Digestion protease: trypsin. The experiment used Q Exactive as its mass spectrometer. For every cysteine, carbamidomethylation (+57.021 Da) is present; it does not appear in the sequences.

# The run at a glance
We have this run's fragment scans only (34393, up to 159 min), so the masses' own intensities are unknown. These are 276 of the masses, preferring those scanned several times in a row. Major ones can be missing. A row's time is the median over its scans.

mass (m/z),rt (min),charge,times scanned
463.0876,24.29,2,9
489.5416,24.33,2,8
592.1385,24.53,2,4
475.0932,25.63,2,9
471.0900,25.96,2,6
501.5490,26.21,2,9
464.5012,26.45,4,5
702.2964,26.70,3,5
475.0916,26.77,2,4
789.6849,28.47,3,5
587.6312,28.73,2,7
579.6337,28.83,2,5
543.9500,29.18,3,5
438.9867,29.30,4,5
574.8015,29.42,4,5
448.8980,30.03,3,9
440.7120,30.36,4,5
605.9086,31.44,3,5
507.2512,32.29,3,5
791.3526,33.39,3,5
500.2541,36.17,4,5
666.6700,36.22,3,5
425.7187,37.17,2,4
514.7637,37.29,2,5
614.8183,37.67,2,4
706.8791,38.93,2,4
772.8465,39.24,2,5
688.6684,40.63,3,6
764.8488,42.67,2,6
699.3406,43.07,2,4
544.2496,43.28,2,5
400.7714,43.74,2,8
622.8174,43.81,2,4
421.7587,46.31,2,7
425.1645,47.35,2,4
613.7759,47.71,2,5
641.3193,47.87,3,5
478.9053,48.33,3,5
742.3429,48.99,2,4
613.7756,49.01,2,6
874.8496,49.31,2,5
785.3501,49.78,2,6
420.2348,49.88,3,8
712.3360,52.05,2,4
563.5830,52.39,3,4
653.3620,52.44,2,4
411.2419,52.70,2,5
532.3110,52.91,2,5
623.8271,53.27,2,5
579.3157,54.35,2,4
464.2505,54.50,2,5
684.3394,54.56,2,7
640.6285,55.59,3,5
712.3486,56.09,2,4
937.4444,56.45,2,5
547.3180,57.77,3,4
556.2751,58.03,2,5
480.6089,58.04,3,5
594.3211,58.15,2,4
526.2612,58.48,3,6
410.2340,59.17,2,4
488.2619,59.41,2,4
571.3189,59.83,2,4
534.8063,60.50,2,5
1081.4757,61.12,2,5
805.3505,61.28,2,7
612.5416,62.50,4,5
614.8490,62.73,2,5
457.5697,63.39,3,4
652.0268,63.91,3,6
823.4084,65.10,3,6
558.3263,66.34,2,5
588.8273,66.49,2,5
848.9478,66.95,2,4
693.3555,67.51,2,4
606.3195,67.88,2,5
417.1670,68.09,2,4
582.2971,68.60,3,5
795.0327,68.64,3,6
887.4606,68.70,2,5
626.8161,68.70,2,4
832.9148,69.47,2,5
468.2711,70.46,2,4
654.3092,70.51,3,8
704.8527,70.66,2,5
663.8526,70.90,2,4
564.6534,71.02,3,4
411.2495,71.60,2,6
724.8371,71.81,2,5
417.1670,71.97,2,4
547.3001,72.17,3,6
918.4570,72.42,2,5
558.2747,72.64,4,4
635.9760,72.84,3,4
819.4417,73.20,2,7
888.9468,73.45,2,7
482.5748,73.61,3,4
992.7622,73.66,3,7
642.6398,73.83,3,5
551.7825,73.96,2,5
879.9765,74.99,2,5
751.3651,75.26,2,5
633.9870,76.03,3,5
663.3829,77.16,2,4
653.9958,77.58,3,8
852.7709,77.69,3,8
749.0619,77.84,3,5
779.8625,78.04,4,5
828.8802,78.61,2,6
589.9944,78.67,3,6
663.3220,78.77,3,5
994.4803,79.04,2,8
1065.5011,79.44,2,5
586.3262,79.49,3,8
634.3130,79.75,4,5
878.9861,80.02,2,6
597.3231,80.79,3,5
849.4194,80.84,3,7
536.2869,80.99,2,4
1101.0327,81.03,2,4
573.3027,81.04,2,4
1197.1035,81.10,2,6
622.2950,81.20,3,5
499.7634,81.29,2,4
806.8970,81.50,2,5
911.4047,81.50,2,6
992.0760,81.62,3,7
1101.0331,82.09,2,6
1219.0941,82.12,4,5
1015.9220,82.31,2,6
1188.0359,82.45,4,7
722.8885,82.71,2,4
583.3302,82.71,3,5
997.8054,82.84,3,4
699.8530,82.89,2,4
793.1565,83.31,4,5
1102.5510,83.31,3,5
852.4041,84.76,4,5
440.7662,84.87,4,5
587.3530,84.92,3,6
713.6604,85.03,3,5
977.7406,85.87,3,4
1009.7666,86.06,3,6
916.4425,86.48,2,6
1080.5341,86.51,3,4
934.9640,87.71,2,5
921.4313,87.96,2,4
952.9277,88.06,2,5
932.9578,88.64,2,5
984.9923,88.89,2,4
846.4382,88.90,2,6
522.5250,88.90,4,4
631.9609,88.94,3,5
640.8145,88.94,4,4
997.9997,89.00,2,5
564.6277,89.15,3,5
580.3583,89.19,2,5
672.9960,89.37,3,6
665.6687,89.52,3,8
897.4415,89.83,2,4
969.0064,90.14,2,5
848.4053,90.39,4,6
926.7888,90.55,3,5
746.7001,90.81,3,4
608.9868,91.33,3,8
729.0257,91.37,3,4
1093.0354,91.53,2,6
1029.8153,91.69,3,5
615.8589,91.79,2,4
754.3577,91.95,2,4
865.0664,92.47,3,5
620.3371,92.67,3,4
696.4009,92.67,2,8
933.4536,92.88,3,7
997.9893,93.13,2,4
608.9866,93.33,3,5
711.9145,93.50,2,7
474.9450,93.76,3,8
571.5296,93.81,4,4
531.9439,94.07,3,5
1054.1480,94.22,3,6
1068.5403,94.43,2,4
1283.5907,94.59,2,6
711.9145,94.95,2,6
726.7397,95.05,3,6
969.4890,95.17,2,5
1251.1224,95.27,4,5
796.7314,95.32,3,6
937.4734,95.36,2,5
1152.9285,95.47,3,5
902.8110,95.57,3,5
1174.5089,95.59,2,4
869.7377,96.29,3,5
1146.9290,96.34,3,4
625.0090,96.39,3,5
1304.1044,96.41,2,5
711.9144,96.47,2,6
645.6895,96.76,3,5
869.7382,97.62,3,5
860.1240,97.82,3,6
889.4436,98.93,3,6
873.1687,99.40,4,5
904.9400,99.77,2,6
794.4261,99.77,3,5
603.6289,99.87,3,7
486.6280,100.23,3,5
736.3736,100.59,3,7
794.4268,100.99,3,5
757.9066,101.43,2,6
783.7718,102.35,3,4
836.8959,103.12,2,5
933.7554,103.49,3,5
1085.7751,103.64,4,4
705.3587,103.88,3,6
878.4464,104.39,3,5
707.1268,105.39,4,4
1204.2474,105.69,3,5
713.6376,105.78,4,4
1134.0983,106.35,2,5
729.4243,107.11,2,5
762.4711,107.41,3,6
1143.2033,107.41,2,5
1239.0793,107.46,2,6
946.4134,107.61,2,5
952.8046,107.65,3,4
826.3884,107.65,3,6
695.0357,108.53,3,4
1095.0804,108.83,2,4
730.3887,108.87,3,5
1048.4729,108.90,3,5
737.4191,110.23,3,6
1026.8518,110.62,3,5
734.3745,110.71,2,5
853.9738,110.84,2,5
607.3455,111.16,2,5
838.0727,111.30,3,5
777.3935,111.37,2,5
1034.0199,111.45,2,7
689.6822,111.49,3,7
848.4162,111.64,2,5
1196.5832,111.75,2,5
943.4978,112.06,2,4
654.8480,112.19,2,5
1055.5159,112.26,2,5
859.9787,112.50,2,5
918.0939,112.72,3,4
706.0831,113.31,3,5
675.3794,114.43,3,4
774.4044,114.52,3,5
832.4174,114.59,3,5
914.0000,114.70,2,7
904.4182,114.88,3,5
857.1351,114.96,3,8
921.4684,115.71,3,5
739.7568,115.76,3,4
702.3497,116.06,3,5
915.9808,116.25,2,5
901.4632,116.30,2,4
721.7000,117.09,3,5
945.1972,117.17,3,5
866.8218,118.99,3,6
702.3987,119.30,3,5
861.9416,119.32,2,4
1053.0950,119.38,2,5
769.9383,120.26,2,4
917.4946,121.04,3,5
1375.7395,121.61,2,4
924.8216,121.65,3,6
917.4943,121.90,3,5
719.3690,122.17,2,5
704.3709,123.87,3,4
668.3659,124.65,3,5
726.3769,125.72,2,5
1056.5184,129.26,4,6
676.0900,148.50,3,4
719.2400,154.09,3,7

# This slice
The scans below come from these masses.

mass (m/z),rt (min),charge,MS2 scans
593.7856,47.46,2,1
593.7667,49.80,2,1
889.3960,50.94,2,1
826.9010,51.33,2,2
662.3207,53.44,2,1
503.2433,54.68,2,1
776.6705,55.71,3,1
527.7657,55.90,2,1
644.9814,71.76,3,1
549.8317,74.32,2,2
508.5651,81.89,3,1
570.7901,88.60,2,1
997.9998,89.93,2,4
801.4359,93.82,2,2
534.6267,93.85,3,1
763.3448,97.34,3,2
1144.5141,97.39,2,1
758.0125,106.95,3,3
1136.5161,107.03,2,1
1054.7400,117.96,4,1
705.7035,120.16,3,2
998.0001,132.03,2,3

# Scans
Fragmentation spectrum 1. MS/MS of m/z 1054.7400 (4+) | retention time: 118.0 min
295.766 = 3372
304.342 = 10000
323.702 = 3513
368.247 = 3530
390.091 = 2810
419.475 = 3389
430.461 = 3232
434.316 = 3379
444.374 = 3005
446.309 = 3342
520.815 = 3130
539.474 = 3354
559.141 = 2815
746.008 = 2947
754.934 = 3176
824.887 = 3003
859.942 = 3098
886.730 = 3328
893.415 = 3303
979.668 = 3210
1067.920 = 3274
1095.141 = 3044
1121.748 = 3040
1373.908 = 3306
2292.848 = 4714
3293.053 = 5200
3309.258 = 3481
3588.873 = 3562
Leading candidate: no peptide assigned

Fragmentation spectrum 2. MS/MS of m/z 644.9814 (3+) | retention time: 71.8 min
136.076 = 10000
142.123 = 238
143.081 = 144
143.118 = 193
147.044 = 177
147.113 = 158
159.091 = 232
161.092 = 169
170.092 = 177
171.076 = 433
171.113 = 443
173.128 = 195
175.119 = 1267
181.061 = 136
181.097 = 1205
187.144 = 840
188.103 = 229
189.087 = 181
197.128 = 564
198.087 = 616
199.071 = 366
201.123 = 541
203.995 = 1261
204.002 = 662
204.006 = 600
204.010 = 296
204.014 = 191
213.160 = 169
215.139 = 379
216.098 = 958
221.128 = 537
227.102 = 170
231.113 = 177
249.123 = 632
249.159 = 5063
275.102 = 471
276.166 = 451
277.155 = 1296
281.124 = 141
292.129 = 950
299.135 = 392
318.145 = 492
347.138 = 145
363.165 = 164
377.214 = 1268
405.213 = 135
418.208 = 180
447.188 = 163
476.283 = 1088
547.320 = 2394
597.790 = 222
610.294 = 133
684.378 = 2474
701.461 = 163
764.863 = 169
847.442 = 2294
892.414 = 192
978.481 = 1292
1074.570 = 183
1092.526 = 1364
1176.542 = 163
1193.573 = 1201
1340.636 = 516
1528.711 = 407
Leading candidate: IYQSTFTNMYHAVTTR
Est. probability: 0.99
Fragment matches:
  136.076 Imm-Y
  143.118 internal-AV-CO
  161.092 internal-ST-CO
  171.076 internal-ST-H2O
  171.113 internal-AV
  173.128 internal-VT-CO
  175.119 y1
  188.103 internal-QS-CO
  189.087 internal-ST
  198.087 internal-QS-H2O
  201.123 internal-VT
  216.098 internal-QS
  221.128 internal-TF-CO
  231.113 internal-TF-H2O
  249.123 internal-TF
  249.159 a2
  276.166 y2
  277.155 b2
  292.129 internal-YQ
  347.138 internal-TNM
  363.165 internal-FTN
  377.214 y3
  405.213 b3
  476.283 y4
  547.320 y5
  684.378 y6
  764.863 y13 2+
  847.442 y7
  978.481 y8
  1092.526 y9
  1176.542 y10-NH3
  1193.573 y10
  1340.636 y11
  1528.711 y13

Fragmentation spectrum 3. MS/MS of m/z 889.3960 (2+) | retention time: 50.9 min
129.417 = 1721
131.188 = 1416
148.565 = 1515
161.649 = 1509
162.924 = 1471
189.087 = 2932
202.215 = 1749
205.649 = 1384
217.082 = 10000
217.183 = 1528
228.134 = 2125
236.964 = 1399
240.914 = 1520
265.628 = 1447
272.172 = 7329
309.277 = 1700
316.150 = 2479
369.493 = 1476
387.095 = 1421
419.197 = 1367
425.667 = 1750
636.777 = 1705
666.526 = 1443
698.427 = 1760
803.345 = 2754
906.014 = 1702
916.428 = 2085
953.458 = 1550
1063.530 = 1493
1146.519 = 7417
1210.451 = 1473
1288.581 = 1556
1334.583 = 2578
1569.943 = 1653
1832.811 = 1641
Leading candidate: SEVQGMTELNQCEPR
Est. probability: 0.99
Fragment matches:
  189.087 a2
  217.082 b2
  228.134 internal-VQ
  272.172 y2
  316.150 b3
  803.345 y6
  916.428 y7
  1146.519 y9
  1334.583 y11

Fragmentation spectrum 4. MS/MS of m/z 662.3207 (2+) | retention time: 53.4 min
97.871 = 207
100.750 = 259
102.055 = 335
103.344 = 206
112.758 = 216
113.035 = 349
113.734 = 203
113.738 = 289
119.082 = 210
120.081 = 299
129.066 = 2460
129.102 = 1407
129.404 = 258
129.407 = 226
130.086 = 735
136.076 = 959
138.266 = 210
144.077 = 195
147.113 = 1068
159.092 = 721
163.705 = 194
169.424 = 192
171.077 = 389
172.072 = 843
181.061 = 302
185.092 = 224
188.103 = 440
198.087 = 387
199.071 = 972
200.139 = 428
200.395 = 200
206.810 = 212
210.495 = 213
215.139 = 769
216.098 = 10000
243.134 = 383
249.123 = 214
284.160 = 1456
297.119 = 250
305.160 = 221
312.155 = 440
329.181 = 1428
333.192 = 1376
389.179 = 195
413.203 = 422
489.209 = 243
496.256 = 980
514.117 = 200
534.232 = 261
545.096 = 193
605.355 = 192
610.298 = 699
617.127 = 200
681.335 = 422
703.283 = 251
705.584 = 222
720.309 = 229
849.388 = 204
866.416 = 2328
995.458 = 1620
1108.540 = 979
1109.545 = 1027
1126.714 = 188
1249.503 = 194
Leading candidate: TNLEGQANYWK
Est. probability: 0.99
Fragment matches:
  102.055 Imm-E
  129.102 y1-H2O
  130.086 y1-NH3
  136.076 Imm-Y
  147.113 y1
  159.092 Imm-W
  188.103 a2
  198.087 b2-H2O
  199.071 b2-NH3
  215.139 internal-LE-CO
  216.098 b2
  243.134 internal-LE
  312.155 b3-NH3
  329.181 b3
  333.192 y2
  496.256 y3
  610.298 y4
  681.335 y5
  849.388 y7-NH3
  866.416 y7
  995.458 y8
  1108.540 y9
  1109.545 y9 iso1

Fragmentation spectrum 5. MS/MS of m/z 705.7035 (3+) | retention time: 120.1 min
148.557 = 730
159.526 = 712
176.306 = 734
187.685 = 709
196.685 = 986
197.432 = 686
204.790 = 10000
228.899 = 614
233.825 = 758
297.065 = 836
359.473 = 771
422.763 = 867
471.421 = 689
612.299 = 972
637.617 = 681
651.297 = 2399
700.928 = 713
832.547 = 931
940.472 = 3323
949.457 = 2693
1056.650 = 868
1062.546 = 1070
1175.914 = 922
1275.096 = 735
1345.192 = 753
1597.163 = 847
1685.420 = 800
Leading candidate: IPGATGDLSQLLNAICCAIK
Est. probability: 0.90
Fragment matches:
  612.299 b7
  651.297 y5
  940.472 b10
  949.457 y8
  1062.546 y9

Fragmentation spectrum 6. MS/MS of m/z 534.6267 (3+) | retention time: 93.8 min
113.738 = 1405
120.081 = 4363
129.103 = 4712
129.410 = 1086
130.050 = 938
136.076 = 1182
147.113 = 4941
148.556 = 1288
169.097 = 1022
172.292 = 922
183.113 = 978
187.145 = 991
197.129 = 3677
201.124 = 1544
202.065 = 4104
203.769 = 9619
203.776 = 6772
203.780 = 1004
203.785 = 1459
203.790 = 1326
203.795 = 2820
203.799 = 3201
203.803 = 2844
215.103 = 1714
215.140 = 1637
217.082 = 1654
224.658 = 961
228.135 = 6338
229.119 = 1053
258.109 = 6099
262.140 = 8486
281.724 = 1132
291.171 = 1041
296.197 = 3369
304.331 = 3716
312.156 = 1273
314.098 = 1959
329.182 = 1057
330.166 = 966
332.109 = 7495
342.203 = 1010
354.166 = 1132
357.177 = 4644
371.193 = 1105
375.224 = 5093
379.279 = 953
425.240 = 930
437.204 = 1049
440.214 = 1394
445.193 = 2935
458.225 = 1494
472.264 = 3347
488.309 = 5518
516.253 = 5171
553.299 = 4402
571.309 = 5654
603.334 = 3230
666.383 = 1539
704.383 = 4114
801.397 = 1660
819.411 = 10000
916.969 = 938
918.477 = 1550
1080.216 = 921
Leading candidate: LTVQEIVDTDLLDK
Est. probability: 0.99
Fragment matches:
  129.103 y1-H2O
  147.113 y1
  187.145 a2
  197.129 b2-H2O
  215.140 b2
  262.140 y2
  296.197 b3-H2O
  312.156 internal-TDL-H2O
  314.098 internal-DTD-H2O
  329.182 internal-TVQ
  330.166 internal-TDL
  332.109 internal-DTD
  342.203 internal-EIV
  357.177 internal-VQE
  371.193 internal-QEI
  375.224 y3
  425.240 b4-NH3
  445.193 internal-DTDL
  458.225 internal-TVQE
  488.309 y4
  553.299 b5-H2O
  571.309 b5
  603.334 y5
  666.383 b6-H2O
  704.383 y6
  801.397 y7-H2O
  819.411 y7
  918.477 y8

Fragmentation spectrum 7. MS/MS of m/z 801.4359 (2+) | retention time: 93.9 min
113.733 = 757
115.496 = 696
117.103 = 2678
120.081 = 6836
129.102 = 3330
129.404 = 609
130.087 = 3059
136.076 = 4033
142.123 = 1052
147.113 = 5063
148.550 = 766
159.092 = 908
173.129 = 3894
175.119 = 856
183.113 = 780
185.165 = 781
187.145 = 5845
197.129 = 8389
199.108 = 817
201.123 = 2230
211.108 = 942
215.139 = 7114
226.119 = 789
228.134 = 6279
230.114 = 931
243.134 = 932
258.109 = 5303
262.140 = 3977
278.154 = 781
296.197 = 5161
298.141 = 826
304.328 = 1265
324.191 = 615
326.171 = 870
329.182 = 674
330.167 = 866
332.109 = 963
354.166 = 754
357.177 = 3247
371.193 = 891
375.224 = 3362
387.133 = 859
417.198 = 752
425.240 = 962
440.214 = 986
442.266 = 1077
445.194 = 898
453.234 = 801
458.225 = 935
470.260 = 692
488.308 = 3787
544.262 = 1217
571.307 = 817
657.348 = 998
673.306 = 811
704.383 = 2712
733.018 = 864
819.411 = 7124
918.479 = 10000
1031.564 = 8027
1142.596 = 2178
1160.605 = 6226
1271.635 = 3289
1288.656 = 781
Same neutral mass as scan 6, in a different charge state and at about the same time. Shared peaks include that scan's b5, y1, y2, y3, y4, y6, y7 and y8.
Leading candidate: LTVQEIVDTDLLDK
Est. probability: 0.99
Fragment matches:
  129.102 y1-H2O
  130.087 y1-NH3
  147.113 y1
  173.129 internal-TV-CO
  183.113 internal-TV-H2O
  187.145 a2
  197.129 b2-H2O
  201.123 internal-TV
  215.139 b2
  228.134 internal-VQ
  230.114 internal-QE-CO
  243.134 internal-EI
  258.109 internal-QE
  262.140 y2
  296.197 b3-H2O
  329.182 internal-TVQ
  330.167 internal-TDL
  332.109 internal-DTD
  357.177 internal-VQE
  371.193 internal-QEI
  375.224 y3
  425.240 b4-NH3
  442.266 b4
  445.194 internal-DTDL
  458.225 internal-TVQE
  470.260 internal-VQEI
  488.308 y4
  571.307 b5
  704.383 y6
  819.411 y7
  918.479 y8
  1031.564 y9
  1142.596 y10-H2O
  1160.605 y10
  1271.635 y11-NH3
  1288.656 y11

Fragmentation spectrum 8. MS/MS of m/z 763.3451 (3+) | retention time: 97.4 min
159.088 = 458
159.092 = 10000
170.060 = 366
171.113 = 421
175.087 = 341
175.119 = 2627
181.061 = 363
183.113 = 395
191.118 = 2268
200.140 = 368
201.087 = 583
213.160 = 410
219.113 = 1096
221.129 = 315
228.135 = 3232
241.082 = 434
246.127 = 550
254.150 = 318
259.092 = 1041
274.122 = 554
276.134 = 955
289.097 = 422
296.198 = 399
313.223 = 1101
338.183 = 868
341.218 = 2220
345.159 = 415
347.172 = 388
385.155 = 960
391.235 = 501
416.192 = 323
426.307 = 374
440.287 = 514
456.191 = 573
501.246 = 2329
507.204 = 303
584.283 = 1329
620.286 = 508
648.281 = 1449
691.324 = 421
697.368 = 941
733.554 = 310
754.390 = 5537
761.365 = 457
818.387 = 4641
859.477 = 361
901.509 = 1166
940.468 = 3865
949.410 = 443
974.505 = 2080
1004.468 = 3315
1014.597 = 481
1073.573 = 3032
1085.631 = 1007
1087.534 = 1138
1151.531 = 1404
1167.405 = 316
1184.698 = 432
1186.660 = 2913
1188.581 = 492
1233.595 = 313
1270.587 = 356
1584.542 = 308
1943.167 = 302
Leading candidate: AFQCLAEESTFWGLM[Oxidation]YYR
Est. probability: 0.99
Fragment matches:
  159.092 Imm-W
  171.113 internal-GL
  175.119 y1
  191.118 a2
  201.087 internal-AE
  219.113 b2
  241.082 internal-EE-H2O
  246.127 internal-CL-CO
  259.092 internal-EE
  274.122 internal-CL
  276.134 internal-FQ
  289.097 internal-QC
  338.183 y2
  345.159 internal-CLA
  347.172 b3
  501.246 y3
  507.204 b4
  584.283 y4-CH4SO
  620.286 b5
  648.281 y4
  691.324 b6
  697.368 y5-CH4SO
  754.390 y6-CH4SO
  761.365 y5
  818.387 y6
  940.468 y7-CH4SO
  949.410 b8
  1004.468 y7
  1087.534 y8-CH4SO
  1151.531 y8
  1188.581 y9-CH4SO

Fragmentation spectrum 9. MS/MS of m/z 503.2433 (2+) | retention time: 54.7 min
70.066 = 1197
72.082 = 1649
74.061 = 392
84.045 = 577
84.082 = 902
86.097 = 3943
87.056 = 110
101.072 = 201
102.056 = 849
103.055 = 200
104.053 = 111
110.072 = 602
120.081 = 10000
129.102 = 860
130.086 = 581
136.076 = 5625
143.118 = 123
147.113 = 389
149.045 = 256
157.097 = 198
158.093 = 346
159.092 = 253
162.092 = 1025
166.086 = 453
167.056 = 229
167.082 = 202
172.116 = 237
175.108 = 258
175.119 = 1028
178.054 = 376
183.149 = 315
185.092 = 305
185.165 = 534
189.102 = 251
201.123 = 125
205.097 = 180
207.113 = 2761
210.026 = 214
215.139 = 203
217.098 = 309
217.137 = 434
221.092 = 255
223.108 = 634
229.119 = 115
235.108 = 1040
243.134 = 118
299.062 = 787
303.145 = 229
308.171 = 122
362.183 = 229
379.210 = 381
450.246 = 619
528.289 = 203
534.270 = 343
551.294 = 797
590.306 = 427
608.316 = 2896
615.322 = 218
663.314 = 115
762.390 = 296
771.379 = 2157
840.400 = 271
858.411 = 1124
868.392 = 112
Leading candidate: FSYGTAGFR
Est. probability: 0.99
Fragment matches:
  74.061 Imm-T
  120.081 Imm-F
  136.076 Imm-Y
  158.093 y1-NH3
  175.119 y1
  205.097 internal-GF
  207.113 a2
  217.098 b2-H2O
  221.092 internal-YG
  235.108 b2
  362.183 y3-NH3
  379.210 y3
  450.246 y4
  534.270 y5-NH3
  551.294 y5
  590.306 y6-H2O
  608.316 y6
  771.379 y7
  840.400 y8-H2O
  858.411 y8

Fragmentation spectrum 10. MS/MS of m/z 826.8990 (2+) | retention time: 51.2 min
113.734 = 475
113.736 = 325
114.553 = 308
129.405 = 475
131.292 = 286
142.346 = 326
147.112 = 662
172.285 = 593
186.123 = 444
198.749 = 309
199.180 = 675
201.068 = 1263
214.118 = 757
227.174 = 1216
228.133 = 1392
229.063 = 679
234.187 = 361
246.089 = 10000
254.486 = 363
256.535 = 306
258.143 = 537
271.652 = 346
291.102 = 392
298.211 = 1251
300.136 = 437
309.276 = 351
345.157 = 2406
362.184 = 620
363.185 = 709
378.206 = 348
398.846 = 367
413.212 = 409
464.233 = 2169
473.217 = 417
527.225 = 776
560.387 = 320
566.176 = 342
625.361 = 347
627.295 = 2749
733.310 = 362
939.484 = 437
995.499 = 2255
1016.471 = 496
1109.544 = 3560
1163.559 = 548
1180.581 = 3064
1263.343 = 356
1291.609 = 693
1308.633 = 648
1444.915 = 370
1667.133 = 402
Leading candidate: MNVQANGPTLYTSEK
Est. probability: 0.99
Fragment matches:
  147.112 y1
  186.123 internal-NV-CO
  214.118 internal-NV
  228.133 internal-VQ
  229.063 b2-NH3
  246.089 b2
  258.143 y2-H2O
  345.157 b3
  363.185 y3
  413.212 internal-NVQA
  464.233 y4
  473.217 b4
  527.225 b5-NH3
  627.295 y5
  995.499 y9
  1109.544 y10
  1163.559 y11-NH3
  1180.581 y11
  1291.609 y12-NH3
  1308.633 y12

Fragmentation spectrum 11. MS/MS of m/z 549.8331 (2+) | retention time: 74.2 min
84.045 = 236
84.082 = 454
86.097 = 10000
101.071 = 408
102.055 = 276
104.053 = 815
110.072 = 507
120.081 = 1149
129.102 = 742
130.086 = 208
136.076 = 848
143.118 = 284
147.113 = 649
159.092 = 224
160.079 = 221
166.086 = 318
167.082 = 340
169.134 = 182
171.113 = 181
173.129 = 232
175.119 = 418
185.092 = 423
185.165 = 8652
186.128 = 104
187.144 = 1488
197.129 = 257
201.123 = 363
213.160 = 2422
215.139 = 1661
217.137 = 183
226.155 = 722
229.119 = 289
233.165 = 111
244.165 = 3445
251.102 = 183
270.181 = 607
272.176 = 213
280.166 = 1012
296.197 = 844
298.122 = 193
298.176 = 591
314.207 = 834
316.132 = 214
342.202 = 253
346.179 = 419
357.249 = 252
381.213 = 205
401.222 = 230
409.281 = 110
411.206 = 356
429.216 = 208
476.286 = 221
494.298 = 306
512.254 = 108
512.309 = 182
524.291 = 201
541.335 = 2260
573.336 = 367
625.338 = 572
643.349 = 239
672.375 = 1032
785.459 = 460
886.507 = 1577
Leading candidate: VITLMPSIPK
Est. probability: 0.99
Fragment matches:
  84.082 Imm-K-NH3
  86.097 Imm-L/I
  104.053 Imm-M
  129.102 y1-H2O
  130.086 y1-NH3
  147.113 y1
  167.082 internal-PS-H2O
  173.129 internal-SI-CO
  185.092 internal-PS
  185.165 a2
  187.144 internal-IT-CO
  197.129 internal-IT-H2O
  201.123 internal-SI
  213.160 b2
  215.139 internal-IT
  226.155 y2-H2O
  244.165 y2
  280.166 internal-PSI-H2O
  296.197 b3-H2O
  298.122 internal-MPS-H2O
  298.176 internal-PSI
  314.207 b3
  316.132 internal-MPS
  346.179 internal-TLM
  357.249 y3
  409.281 b4-H2O
  429.216 internal-LMPS
  541.335 y5
  672.375 y6
  785.459 y7
  886.507 y8

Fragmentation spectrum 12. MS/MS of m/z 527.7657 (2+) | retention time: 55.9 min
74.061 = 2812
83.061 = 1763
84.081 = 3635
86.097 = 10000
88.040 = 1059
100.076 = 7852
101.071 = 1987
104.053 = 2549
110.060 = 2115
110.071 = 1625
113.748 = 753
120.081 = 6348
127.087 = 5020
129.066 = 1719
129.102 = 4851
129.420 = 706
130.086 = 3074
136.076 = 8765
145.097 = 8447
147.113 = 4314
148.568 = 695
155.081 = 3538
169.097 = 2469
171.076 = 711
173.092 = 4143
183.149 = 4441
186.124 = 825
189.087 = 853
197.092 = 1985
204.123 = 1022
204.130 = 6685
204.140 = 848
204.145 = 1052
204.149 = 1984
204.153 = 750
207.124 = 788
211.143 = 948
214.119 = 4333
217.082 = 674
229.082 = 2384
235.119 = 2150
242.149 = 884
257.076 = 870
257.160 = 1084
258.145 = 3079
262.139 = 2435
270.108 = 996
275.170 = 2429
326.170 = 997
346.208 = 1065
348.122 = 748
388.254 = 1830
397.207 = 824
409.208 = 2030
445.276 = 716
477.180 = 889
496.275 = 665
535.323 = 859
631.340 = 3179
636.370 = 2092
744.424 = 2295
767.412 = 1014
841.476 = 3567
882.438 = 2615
Leading candidate: ATDMTFLQK
Est. probability: 0.99
Fragment matches:
  74.061 Imm-T
  84.081 Imm-K-NH3
  86.097 Imm-L/I
  88.040 Imm-D
  101.071 Imm-Q
  104.053 Imm-M
  120.081 Imm-F
  129.102 y1-H2O
  130.086 y1-NH3
  145.097 a2
  147.113 y1
  155.081 b2-H2O
  173.092 b2
  257.160 y2-H2O
  258.145 y2-NH3
  270.108 b3-H2O
  275.170 y2
  348.122 internal-TDM
  388.254 y3
  535.323 y4
  636.370 y5
  767.412 y6
  882.438 y7

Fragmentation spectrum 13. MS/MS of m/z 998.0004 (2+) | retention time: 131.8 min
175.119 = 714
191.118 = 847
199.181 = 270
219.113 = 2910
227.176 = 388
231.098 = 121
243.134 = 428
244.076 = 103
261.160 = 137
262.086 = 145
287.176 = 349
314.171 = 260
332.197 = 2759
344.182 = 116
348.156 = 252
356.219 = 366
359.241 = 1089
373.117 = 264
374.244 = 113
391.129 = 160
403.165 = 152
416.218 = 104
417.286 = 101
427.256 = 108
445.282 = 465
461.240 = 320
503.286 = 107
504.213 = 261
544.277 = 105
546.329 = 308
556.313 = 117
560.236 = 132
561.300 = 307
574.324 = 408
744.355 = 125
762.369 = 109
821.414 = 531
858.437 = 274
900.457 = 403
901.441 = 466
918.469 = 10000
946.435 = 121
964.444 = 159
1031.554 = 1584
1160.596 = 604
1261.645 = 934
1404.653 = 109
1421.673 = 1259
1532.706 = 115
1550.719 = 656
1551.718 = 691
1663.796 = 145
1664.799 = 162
Leading candidate: AFLLECTELPPYSDAIR
Est. probability: 0.99
Fragment matches:
  175.119 y1
  191.118 a2
  199.181 internal-LL-CO
  219.113 b2
  227.176 internal-LL
  231.098 internal-TE
  243.134 internal-LE
  244.076 internal-CT-H2O
  261.160 internal-FL
  262.086 internal-CT
  332.197 b3
  344.182 internal-TEL
  348.156 internal-PYS
  356.219 internal-LLE
  359.241 y3
  373.117 internal-ECT-H2O
  374.244 internal-FLL
  391.129 internal-ECT
  403.165 internal-LEC
  417.286 a4
  445.282 b4
  503.286 internal-FLLE
  504.213 internal-LECT
  544.277 y5-NH3
  546.329 a5
  556.313 b5-H2O
  560.236 internal-PPYSD
  561.300 y5
  574.324 b5
  821.414 y7
  900.457 y8-H2O
  901.441 y8-NH3
  918.469 y8
  946.435 b8-H2O
  964.444 b8
  1031.554 y9
  1160.596 y10
  1261.645 y11
  1404.653 y12-NH3
  1421.673 y12
  1532.706 y13-H2O
  1550.719 y13
  1551.718 y13 iso1
  1663.796 y14
  1664.799 y14 iso1

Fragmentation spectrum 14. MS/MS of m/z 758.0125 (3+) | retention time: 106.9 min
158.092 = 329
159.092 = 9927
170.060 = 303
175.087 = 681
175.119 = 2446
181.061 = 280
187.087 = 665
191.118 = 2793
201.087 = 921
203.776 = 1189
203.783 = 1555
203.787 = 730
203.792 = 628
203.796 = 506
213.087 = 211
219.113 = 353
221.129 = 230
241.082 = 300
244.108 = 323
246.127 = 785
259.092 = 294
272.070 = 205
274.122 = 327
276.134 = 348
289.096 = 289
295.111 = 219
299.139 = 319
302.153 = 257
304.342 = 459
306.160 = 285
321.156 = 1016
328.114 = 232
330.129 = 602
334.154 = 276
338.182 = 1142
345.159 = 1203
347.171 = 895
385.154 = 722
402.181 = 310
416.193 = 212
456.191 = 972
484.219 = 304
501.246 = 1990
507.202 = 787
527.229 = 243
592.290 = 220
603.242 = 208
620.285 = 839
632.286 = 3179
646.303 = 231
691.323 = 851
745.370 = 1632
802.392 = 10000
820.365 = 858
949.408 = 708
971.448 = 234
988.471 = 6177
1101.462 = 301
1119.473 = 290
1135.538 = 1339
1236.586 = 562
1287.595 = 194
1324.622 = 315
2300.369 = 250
Against scan 8, this peptide measures about 16.00 Da lighter. Recurring here: scan 8's b3, b4, b5, b6, b8, y1, y2 and y3. Moved by the same mass: scan 8's y4 to 632.286, y5 to 745.370, y6 to 802.392, y7 to 988.471, y8 to 1135.538.
Leading candidate: AFQCLAEESTFWGLMYYR
Est. probability: 0.99
Fragment matches:
  158.092 y1-NH3
  159.092 Imm-W
  175.119 y1
  191.118 a2
  201.087 internal-AE
  219.113 b2
  241.082 internal-EE-H2O
  244.108 internal-WG
  246.127 internal-CL-CO
  259.092 internal-EE
  274.122 internal-CL
  276.134 internal-FQ
  289.096 internal-QC
  295.111 internal-MY
  302.153 internal-GLM
  306.160 internal-FW-CO
  321.156 y2-NH3
  330.129 internal-AEE
  334.154 internal-FW
  338.182 y2
  345.159 internal-CLA
  347.171 b3
  402.181 internal-QCL
  484.219 y3-NH3
  501.246 y3
  507.202 b4
  592.290 a5
  620.285 b5
  632.286 y4
  691.323 b6
  745.370 y5
  802.392 y6
  820.365 b7
  949.408 b8
  971.448 y7-NH3
  988.471 y7
  1119.473 b10-H2O
  1135.538 y8
  1236.586 y9

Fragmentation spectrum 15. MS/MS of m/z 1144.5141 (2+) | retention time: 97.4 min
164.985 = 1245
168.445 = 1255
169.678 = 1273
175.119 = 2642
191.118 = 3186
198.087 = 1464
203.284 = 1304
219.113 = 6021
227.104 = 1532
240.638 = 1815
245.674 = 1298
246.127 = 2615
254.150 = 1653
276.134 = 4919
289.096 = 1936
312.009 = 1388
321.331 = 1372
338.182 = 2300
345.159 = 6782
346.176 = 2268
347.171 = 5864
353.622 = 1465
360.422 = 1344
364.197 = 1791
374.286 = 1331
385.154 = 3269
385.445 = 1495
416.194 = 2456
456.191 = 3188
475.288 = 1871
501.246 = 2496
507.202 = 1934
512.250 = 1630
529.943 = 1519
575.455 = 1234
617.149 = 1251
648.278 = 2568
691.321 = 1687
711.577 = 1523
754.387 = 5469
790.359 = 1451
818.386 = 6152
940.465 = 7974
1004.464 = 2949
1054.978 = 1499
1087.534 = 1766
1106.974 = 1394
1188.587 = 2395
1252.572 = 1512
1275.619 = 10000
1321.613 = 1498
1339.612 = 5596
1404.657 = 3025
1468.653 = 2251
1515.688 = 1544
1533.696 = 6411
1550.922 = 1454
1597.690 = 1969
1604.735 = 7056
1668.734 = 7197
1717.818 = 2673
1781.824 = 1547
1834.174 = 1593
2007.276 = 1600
Same neutral mass as scan 8, in a different charge state and at about the same time. The peaks in common include that scan's b4, b6, y1, y2, y3, y4, y6 and y7.
Leading candidate: AFQCLAEESTFWGLM[Oxidation]YYR
Est. probability: 0.99
Fragment matches:
  175.119 y1
  191.118 a2
  219.113 b2
  338.182 y2
  345.159 internal-CLA
  347.171 b3
  501.246 y3
  507.202 b4
  648.278 y4
  691.321 b6
  754.387 y6-CH4SO
  818.386 y6
  940.465 y7-CH4SO
  1004.464 y7
  1087.534 y8-CH4SO
  1188.587 y9-CH4SO
  1252.572 y9
  1275.619 y10-CH4SO
  1321.613 y10-H2O
  1339.612 y10
  1404.657 y11-CH4SO
  1468.653 y11
  1533.696 y12-CH4SO
  1597.690 y12
  1604.735 y13-CH4SO
  1668.734 y13
  1717.818 y14-CH4SO
  1781.824 y14

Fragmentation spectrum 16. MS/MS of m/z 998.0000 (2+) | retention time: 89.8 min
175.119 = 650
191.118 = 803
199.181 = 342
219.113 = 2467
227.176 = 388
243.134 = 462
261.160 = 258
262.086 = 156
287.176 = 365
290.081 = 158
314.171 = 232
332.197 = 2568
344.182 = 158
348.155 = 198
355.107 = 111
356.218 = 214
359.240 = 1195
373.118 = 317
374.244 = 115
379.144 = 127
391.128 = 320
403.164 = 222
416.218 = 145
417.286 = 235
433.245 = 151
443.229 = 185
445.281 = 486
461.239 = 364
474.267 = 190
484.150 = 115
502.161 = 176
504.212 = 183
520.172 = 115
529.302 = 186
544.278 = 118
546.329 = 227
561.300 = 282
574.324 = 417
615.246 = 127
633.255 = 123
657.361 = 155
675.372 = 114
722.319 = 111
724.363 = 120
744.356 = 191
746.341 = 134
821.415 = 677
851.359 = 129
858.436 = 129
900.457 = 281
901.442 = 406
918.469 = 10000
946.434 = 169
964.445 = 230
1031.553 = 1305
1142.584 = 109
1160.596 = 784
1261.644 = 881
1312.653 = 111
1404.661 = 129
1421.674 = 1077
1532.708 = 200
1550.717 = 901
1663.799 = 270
Same precursor as scan 13, but 42 min earlier. The peaks in common include that scan's y7, y8, y9, y10, y11, y12, y13 and y14.
Leading candidate: AFLLECTELPPYSDAIR
Est. probability: 0.99
Fragment matches:
  175.119 y1
  191.118 a2
  199.181 internal-LL-CO
  219.113 b2
  227.176 internal-LL
  243.134 internal-LE
  261.160 internal-FL
  262.086 internal-CT
  290.081 internal-EC
  332.197 b3
  344.182 internal-TEL
  348.155 internal-PYS
  356.218 internal-LLE
  359.240 y3
  373.118 internal-ECT-H2O
  374.244 internal-FLL
  391.128 internal-ECT
  403.164 internal-LEC
  417.286 a4
  445.281 b4
  474.267 y4
  504.212 internal-LECT
  520.172 internal-ECTE
  544.278 y5-NH3
  546.329 a5
  561.300 y5
  574.324 b5
  724.363 y6
  821.415 y7
  900.457 y8-H2O
  901.442 y8-NH3
  918.469 y8
  946.434 b8-H2O
  964.445 b8
  1031.553 y9
  1142.584 y10-H2O
  1160.596 y10
  1261.644 y11
  1421.674 y12
  1532.708 y13-H2O
  1550.717 y13
  1663.799 y14

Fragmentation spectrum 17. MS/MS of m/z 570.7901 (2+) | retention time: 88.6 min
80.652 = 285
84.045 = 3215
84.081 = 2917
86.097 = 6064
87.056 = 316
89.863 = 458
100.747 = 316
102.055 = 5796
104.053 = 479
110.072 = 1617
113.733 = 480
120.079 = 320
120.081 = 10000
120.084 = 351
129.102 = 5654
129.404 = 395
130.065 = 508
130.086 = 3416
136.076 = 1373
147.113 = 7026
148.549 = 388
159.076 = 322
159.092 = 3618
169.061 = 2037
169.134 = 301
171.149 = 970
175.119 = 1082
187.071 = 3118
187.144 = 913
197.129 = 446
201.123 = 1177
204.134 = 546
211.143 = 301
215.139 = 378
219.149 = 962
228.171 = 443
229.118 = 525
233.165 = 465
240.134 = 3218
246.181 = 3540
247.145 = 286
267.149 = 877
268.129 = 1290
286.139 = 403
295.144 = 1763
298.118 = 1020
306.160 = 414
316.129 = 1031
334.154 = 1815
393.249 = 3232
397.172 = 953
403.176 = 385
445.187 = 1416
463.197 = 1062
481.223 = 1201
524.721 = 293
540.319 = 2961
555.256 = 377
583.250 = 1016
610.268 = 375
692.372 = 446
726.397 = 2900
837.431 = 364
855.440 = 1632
Leading candidate: EGVEWFFVK
Est. probability: 0.99
Fragment matches:
  84.045 Imm-E-H2O
  84.081 Imm-K-NH3
  102.055 a1
  120.081 Imm-F
  129.102 y1-H2O
  130.086 y1-NH3
  147.113 y1
  159.076 a2
  159.092 Imm-W
  169.061 b2-H2O
  187.071 b2
  201.123 internal-VE-CO
  219.149 internal-FV-CO
  228.171 y2-H2O
  229.118 internal-VE
  246.181 y2
  247.145 internal-FV
  267.149 internal-FF-CO
  268.129 b3-H2O
  286.139 b3
  295.144 internal-FF
  298.118 internal-EW-H2O
  306.160 internal-WF-CO
  316.129 internal-EW
  334.154 internal-WF
  393.249 y3
  397.172 b4-H2O
  445.187 internal-EWF-H2O
  463.197 internal-EWF
  481.223 internal-WFF
  540.319 y4
  583.250 b5-H2O
  610.268 internal-EWFF
  726.397 y5
  837.431 y6-H2O
  855.440 y6

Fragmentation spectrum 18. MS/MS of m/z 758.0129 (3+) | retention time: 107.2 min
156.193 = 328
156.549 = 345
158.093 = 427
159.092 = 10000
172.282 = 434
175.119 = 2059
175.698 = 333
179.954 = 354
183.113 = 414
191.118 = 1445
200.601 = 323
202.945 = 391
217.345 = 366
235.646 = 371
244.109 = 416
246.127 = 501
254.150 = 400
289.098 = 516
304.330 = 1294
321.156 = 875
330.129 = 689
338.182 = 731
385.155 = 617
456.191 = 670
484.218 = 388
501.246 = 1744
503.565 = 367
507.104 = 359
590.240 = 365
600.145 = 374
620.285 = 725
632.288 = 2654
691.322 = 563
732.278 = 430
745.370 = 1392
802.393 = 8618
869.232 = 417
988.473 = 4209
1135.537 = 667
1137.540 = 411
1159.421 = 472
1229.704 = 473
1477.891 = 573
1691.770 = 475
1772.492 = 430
Same precursor as scan 14 and at about the same time. Recurring here: scan 14's y1, y2, y3, y4, y5, y6, y7 and y8.
Leading candidate: AFQCLAEESTFWGLMYYR
Est. probability: 0.99
Fragment matches:
  158.093 y1-NH3
  159.092 Imm-W
  175.119 y1
  191.118 a2
  244.109 internal-WG
  289.098 internal-QC
  321.156 y2-NH3
  330.129 internal-AEE
  338.182 y2
  484.218 y3-NH3
  501.246 y3
  620.285 b5
  632.288 y4
  691.322 b6
  745.370 y5
  802.393 y6
  988.473 y7
  1135.537 y8

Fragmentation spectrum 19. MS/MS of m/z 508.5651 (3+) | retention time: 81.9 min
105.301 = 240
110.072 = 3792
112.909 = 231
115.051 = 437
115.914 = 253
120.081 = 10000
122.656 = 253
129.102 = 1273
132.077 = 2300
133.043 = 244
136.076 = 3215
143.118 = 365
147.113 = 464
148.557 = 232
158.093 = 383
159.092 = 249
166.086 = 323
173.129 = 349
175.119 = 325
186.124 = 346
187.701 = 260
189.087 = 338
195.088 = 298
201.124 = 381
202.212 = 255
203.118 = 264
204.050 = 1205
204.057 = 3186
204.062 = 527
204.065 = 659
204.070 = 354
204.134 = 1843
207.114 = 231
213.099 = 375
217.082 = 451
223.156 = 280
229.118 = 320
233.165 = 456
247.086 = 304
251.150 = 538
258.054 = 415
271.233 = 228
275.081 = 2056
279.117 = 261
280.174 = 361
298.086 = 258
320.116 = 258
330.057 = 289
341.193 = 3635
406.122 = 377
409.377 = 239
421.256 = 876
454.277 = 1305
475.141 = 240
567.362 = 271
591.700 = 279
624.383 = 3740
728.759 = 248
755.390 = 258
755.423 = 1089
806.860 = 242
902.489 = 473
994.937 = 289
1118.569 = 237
Leading candidate: NCMSEFMGLIHGK
Est. probability: 0.99
Fragment matches:
  110.072 Imm-H
  120.081 Imm-F
  129.102 y1-H2O
  133.043 Imm-C(cam)
  147.113 y1
  186.124 y2-H2O
  189.087 internal-SE-CO
  195.088 internal-HG
  204.134 y2
  217.082 internal-SE
  223.156 internal-IH-CO
  247.086 a2
  251.150 internal-IH
  258.054 b2-NH3
  275.081 b2
  279.117 internal-FM
  341.193 y3
  406.122 b3
  421.256 internal-GLIH
  454.277 y4
  475.141 b4-H2O
  567.362 y5
  624.383 y6
  755.423 y7
  902.489 y8
  1118.569 y10

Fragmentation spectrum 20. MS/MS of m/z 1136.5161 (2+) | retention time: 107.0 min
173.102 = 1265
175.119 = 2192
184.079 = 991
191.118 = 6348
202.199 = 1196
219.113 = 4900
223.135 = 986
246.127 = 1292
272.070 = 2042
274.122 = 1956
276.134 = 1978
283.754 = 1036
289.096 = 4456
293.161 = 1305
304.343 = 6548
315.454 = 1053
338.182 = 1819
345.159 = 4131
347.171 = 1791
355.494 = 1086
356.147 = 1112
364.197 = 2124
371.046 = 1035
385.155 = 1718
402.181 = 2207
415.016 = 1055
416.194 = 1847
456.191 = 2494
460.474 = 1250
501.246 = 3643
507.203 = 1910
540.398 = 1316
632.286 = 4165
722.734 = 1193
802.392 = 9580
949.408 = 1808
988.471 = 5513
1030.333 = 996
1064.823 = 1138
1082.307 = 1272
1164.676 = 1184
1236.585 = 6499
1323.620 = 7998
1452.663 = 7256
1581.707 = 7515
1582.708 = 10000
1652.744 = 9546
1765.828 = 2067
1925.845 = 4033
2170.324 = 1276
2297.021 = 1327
Same neutral mass as scan 18, in a different charge state and at about the same time. Shared peaks include that scan's y1, y2, y3, y4, y6 and y7.
Leading candidate: AFQCLAEESTFWGLMYYR
Est. probability: 0.99
Fragment matches:
  175.119 y1
  191.118 a2
  219.113 b2
  246.127 internal-CL-CO
  274.122 internal-CL
  276.134 internal-FQ
  289.096 internal-QC
  338.182 y2
  345.159 internal-CLA
  347.171 b3
  402.181 internal-QCL
  501.246 y3
  507.203 b4
  632.286 y4
  802.392 y6
  949.408 b8
  988.471 y7
  1236.585 y9
  1323.620 y10
  1452.663 y11
  1581.707 y12
  1582.708 y12 iso1
  1652.744 y13
  1765.828 y14
  1925.845 y15

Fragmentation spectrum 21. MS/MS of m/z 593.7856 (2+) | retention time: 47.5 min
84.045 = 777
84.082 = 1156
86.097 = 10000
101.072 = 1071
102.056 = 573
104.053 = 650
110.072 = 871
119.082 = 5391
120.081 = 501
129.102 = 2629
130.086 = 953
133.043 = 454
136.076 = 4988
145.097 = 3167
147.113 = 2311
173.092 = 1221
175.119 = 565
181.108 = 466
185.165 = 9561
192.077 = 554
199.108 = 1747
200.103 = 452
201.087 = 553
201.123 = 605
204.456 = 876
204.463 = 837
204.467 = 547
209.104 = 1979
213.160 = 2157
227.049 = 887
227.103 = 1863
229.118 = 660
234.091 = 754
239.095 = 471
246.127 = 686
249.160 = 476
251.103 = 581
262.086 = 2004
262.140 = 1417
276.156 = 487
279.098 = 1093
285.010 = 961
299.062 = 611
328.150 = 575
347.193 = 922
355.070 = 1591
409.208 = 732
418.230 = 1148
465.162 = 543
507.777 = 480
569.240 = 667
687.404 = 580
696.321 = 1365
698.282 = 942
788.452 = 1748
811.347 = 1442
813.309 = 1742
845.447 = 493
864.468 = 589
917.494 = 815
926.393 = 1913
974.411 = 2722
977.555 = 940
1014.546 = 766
Leading candidate: VLYDYDAAEK
Est. probability: 0.99
Fragment matches:
  84.045 Imm-E-H2O
  84.082 Imm-K-NH3
  86.097 Imm-L/I
  102.056 Imm-E
  129.102 y1-H2O
  130.086 y1-NH3
  136.076 Imm-Y
  147.113 y1
  173.092 internal-AE-CO
  185.165 a2
  201.087 internal-AE
  213.160 b2
  251.103 internal-YD-CO
  276.156 y2
  279.098 internal-YD
  347.193 y3
  418.230 y4
  465.162 internal-DYDA
  696.321 y6
  811.347 y7
  974.411 y8

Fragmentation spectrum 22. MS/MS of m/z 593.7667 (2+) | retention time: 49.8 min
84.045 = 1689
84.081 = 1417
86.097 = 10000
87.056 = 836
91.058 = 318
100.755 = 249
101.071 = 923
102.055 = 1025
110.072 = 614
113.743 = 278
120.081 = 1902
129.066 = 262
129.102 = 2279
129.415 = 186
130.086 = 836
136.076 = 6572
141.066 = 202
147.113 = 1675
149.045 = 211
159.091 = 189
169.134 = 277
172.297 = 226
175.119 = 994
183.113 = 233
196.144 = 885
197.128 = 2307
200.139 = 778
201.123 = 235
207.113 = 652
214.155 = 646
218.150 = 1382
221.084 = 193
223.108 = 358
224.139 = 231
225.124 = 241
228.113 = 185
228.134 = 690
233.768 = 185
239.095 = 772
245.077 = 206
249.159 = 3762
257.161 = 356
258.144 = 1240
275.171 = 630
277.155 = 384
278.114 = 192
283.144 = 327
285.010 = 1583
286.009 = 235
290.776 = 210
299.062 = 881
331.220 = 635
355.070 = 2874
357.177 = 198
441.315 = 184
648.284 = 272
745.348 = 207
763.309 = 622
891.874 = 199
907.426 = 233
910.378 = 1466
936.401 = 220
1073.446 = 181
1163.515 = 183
Leading candidate: IYFDEADDAK
Est. probability: 0.99
Fragment matches:
  84.045 Imm-E-H2O
  84.081 Imm-K-NH3
  86.097 Imm-L/I
  102.055 Imm-E
  120.081 Imm-F
  129.102 y1-H2O
  130.086 y1-NH3
  136.076 Imm-Y
  147.113 y1
  200.139 y2-H2O
  201.123 y2-NH3
  218.150 y2
  245.077 internal-DE
  249.159 a2
  277.155 b2
  648.284 y6
  763.309 y7
  910.378 y8
  1073.446 y9

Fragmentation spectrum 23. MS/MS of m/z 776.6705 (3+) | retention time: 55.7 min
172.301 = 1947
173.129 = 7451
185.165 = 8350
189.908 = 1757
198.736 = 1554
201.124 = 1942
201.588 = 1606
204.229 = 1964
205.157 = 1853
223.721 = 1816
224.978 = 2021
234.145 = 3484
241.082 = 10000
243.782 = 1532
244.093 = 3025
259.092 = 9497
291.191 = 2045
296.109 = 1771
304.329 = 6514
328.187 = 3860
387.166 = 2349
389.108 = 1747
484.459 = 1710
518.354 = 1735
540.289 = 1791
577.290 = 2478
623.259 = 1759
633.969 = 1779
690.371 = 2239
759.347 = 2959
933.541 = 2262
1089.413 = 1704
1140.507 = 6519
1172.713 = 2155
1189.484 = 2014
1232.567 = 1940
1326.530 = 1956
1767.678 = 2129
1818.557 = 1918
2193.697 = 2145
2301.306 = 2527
Leading candidate: EEEEESLNEVGYDDIGGCRK
Est. probability: 0.90
Fragment matches:
  241.082 b2-H2O
  259.092 b2
  577.290 y5
  690.371 y6
  1089.413 b9
  1140.507 y10

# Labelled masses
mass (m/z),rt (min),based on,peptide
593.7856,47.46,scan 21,VLYDYDAAEK
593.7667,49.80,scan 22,IYFDEADDAK
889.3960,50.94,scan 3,SEVQGMTELNQCEPR
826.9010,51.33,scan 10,MNVQANGPTLYTSEK
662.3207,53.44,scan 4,TNLEGQANYWK
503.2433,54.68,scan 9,FSYGTAGFR
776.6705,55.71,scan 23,EEEEESLNEVGYDDIGGCRK
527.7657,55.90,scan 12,ATDMTFLQK
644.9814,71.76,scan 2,IYQSTFTNMYHAVTTR
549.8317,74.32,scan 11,VITLMPSIPK
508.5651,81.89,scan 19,NCMSEFMGLIHGK
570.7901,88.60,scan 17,EGVEWFFVK
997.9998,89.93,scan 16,AFLLECTELPPYSDAIR
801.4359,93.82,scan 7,LTVQEIVDTDLLDK
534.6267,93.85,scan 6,LTVQEIVDTDLLDK
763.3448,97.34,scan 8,AFQCLAEESTFWGLM[Oxidation]YYR
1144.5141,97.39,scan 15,AFQCLAEESTFWGLM[Oxidation]YYR
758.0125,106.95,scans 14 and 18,AFQCLAEESTFWGLMYYR
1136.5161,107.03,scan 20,AFQCLAEESTFWGLMYYR
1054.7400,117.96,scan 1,unknown
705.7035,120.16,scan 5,IPGATGDLSQLLNAICCAIK
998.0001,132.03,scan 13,AFLLECTELPPYSDAIR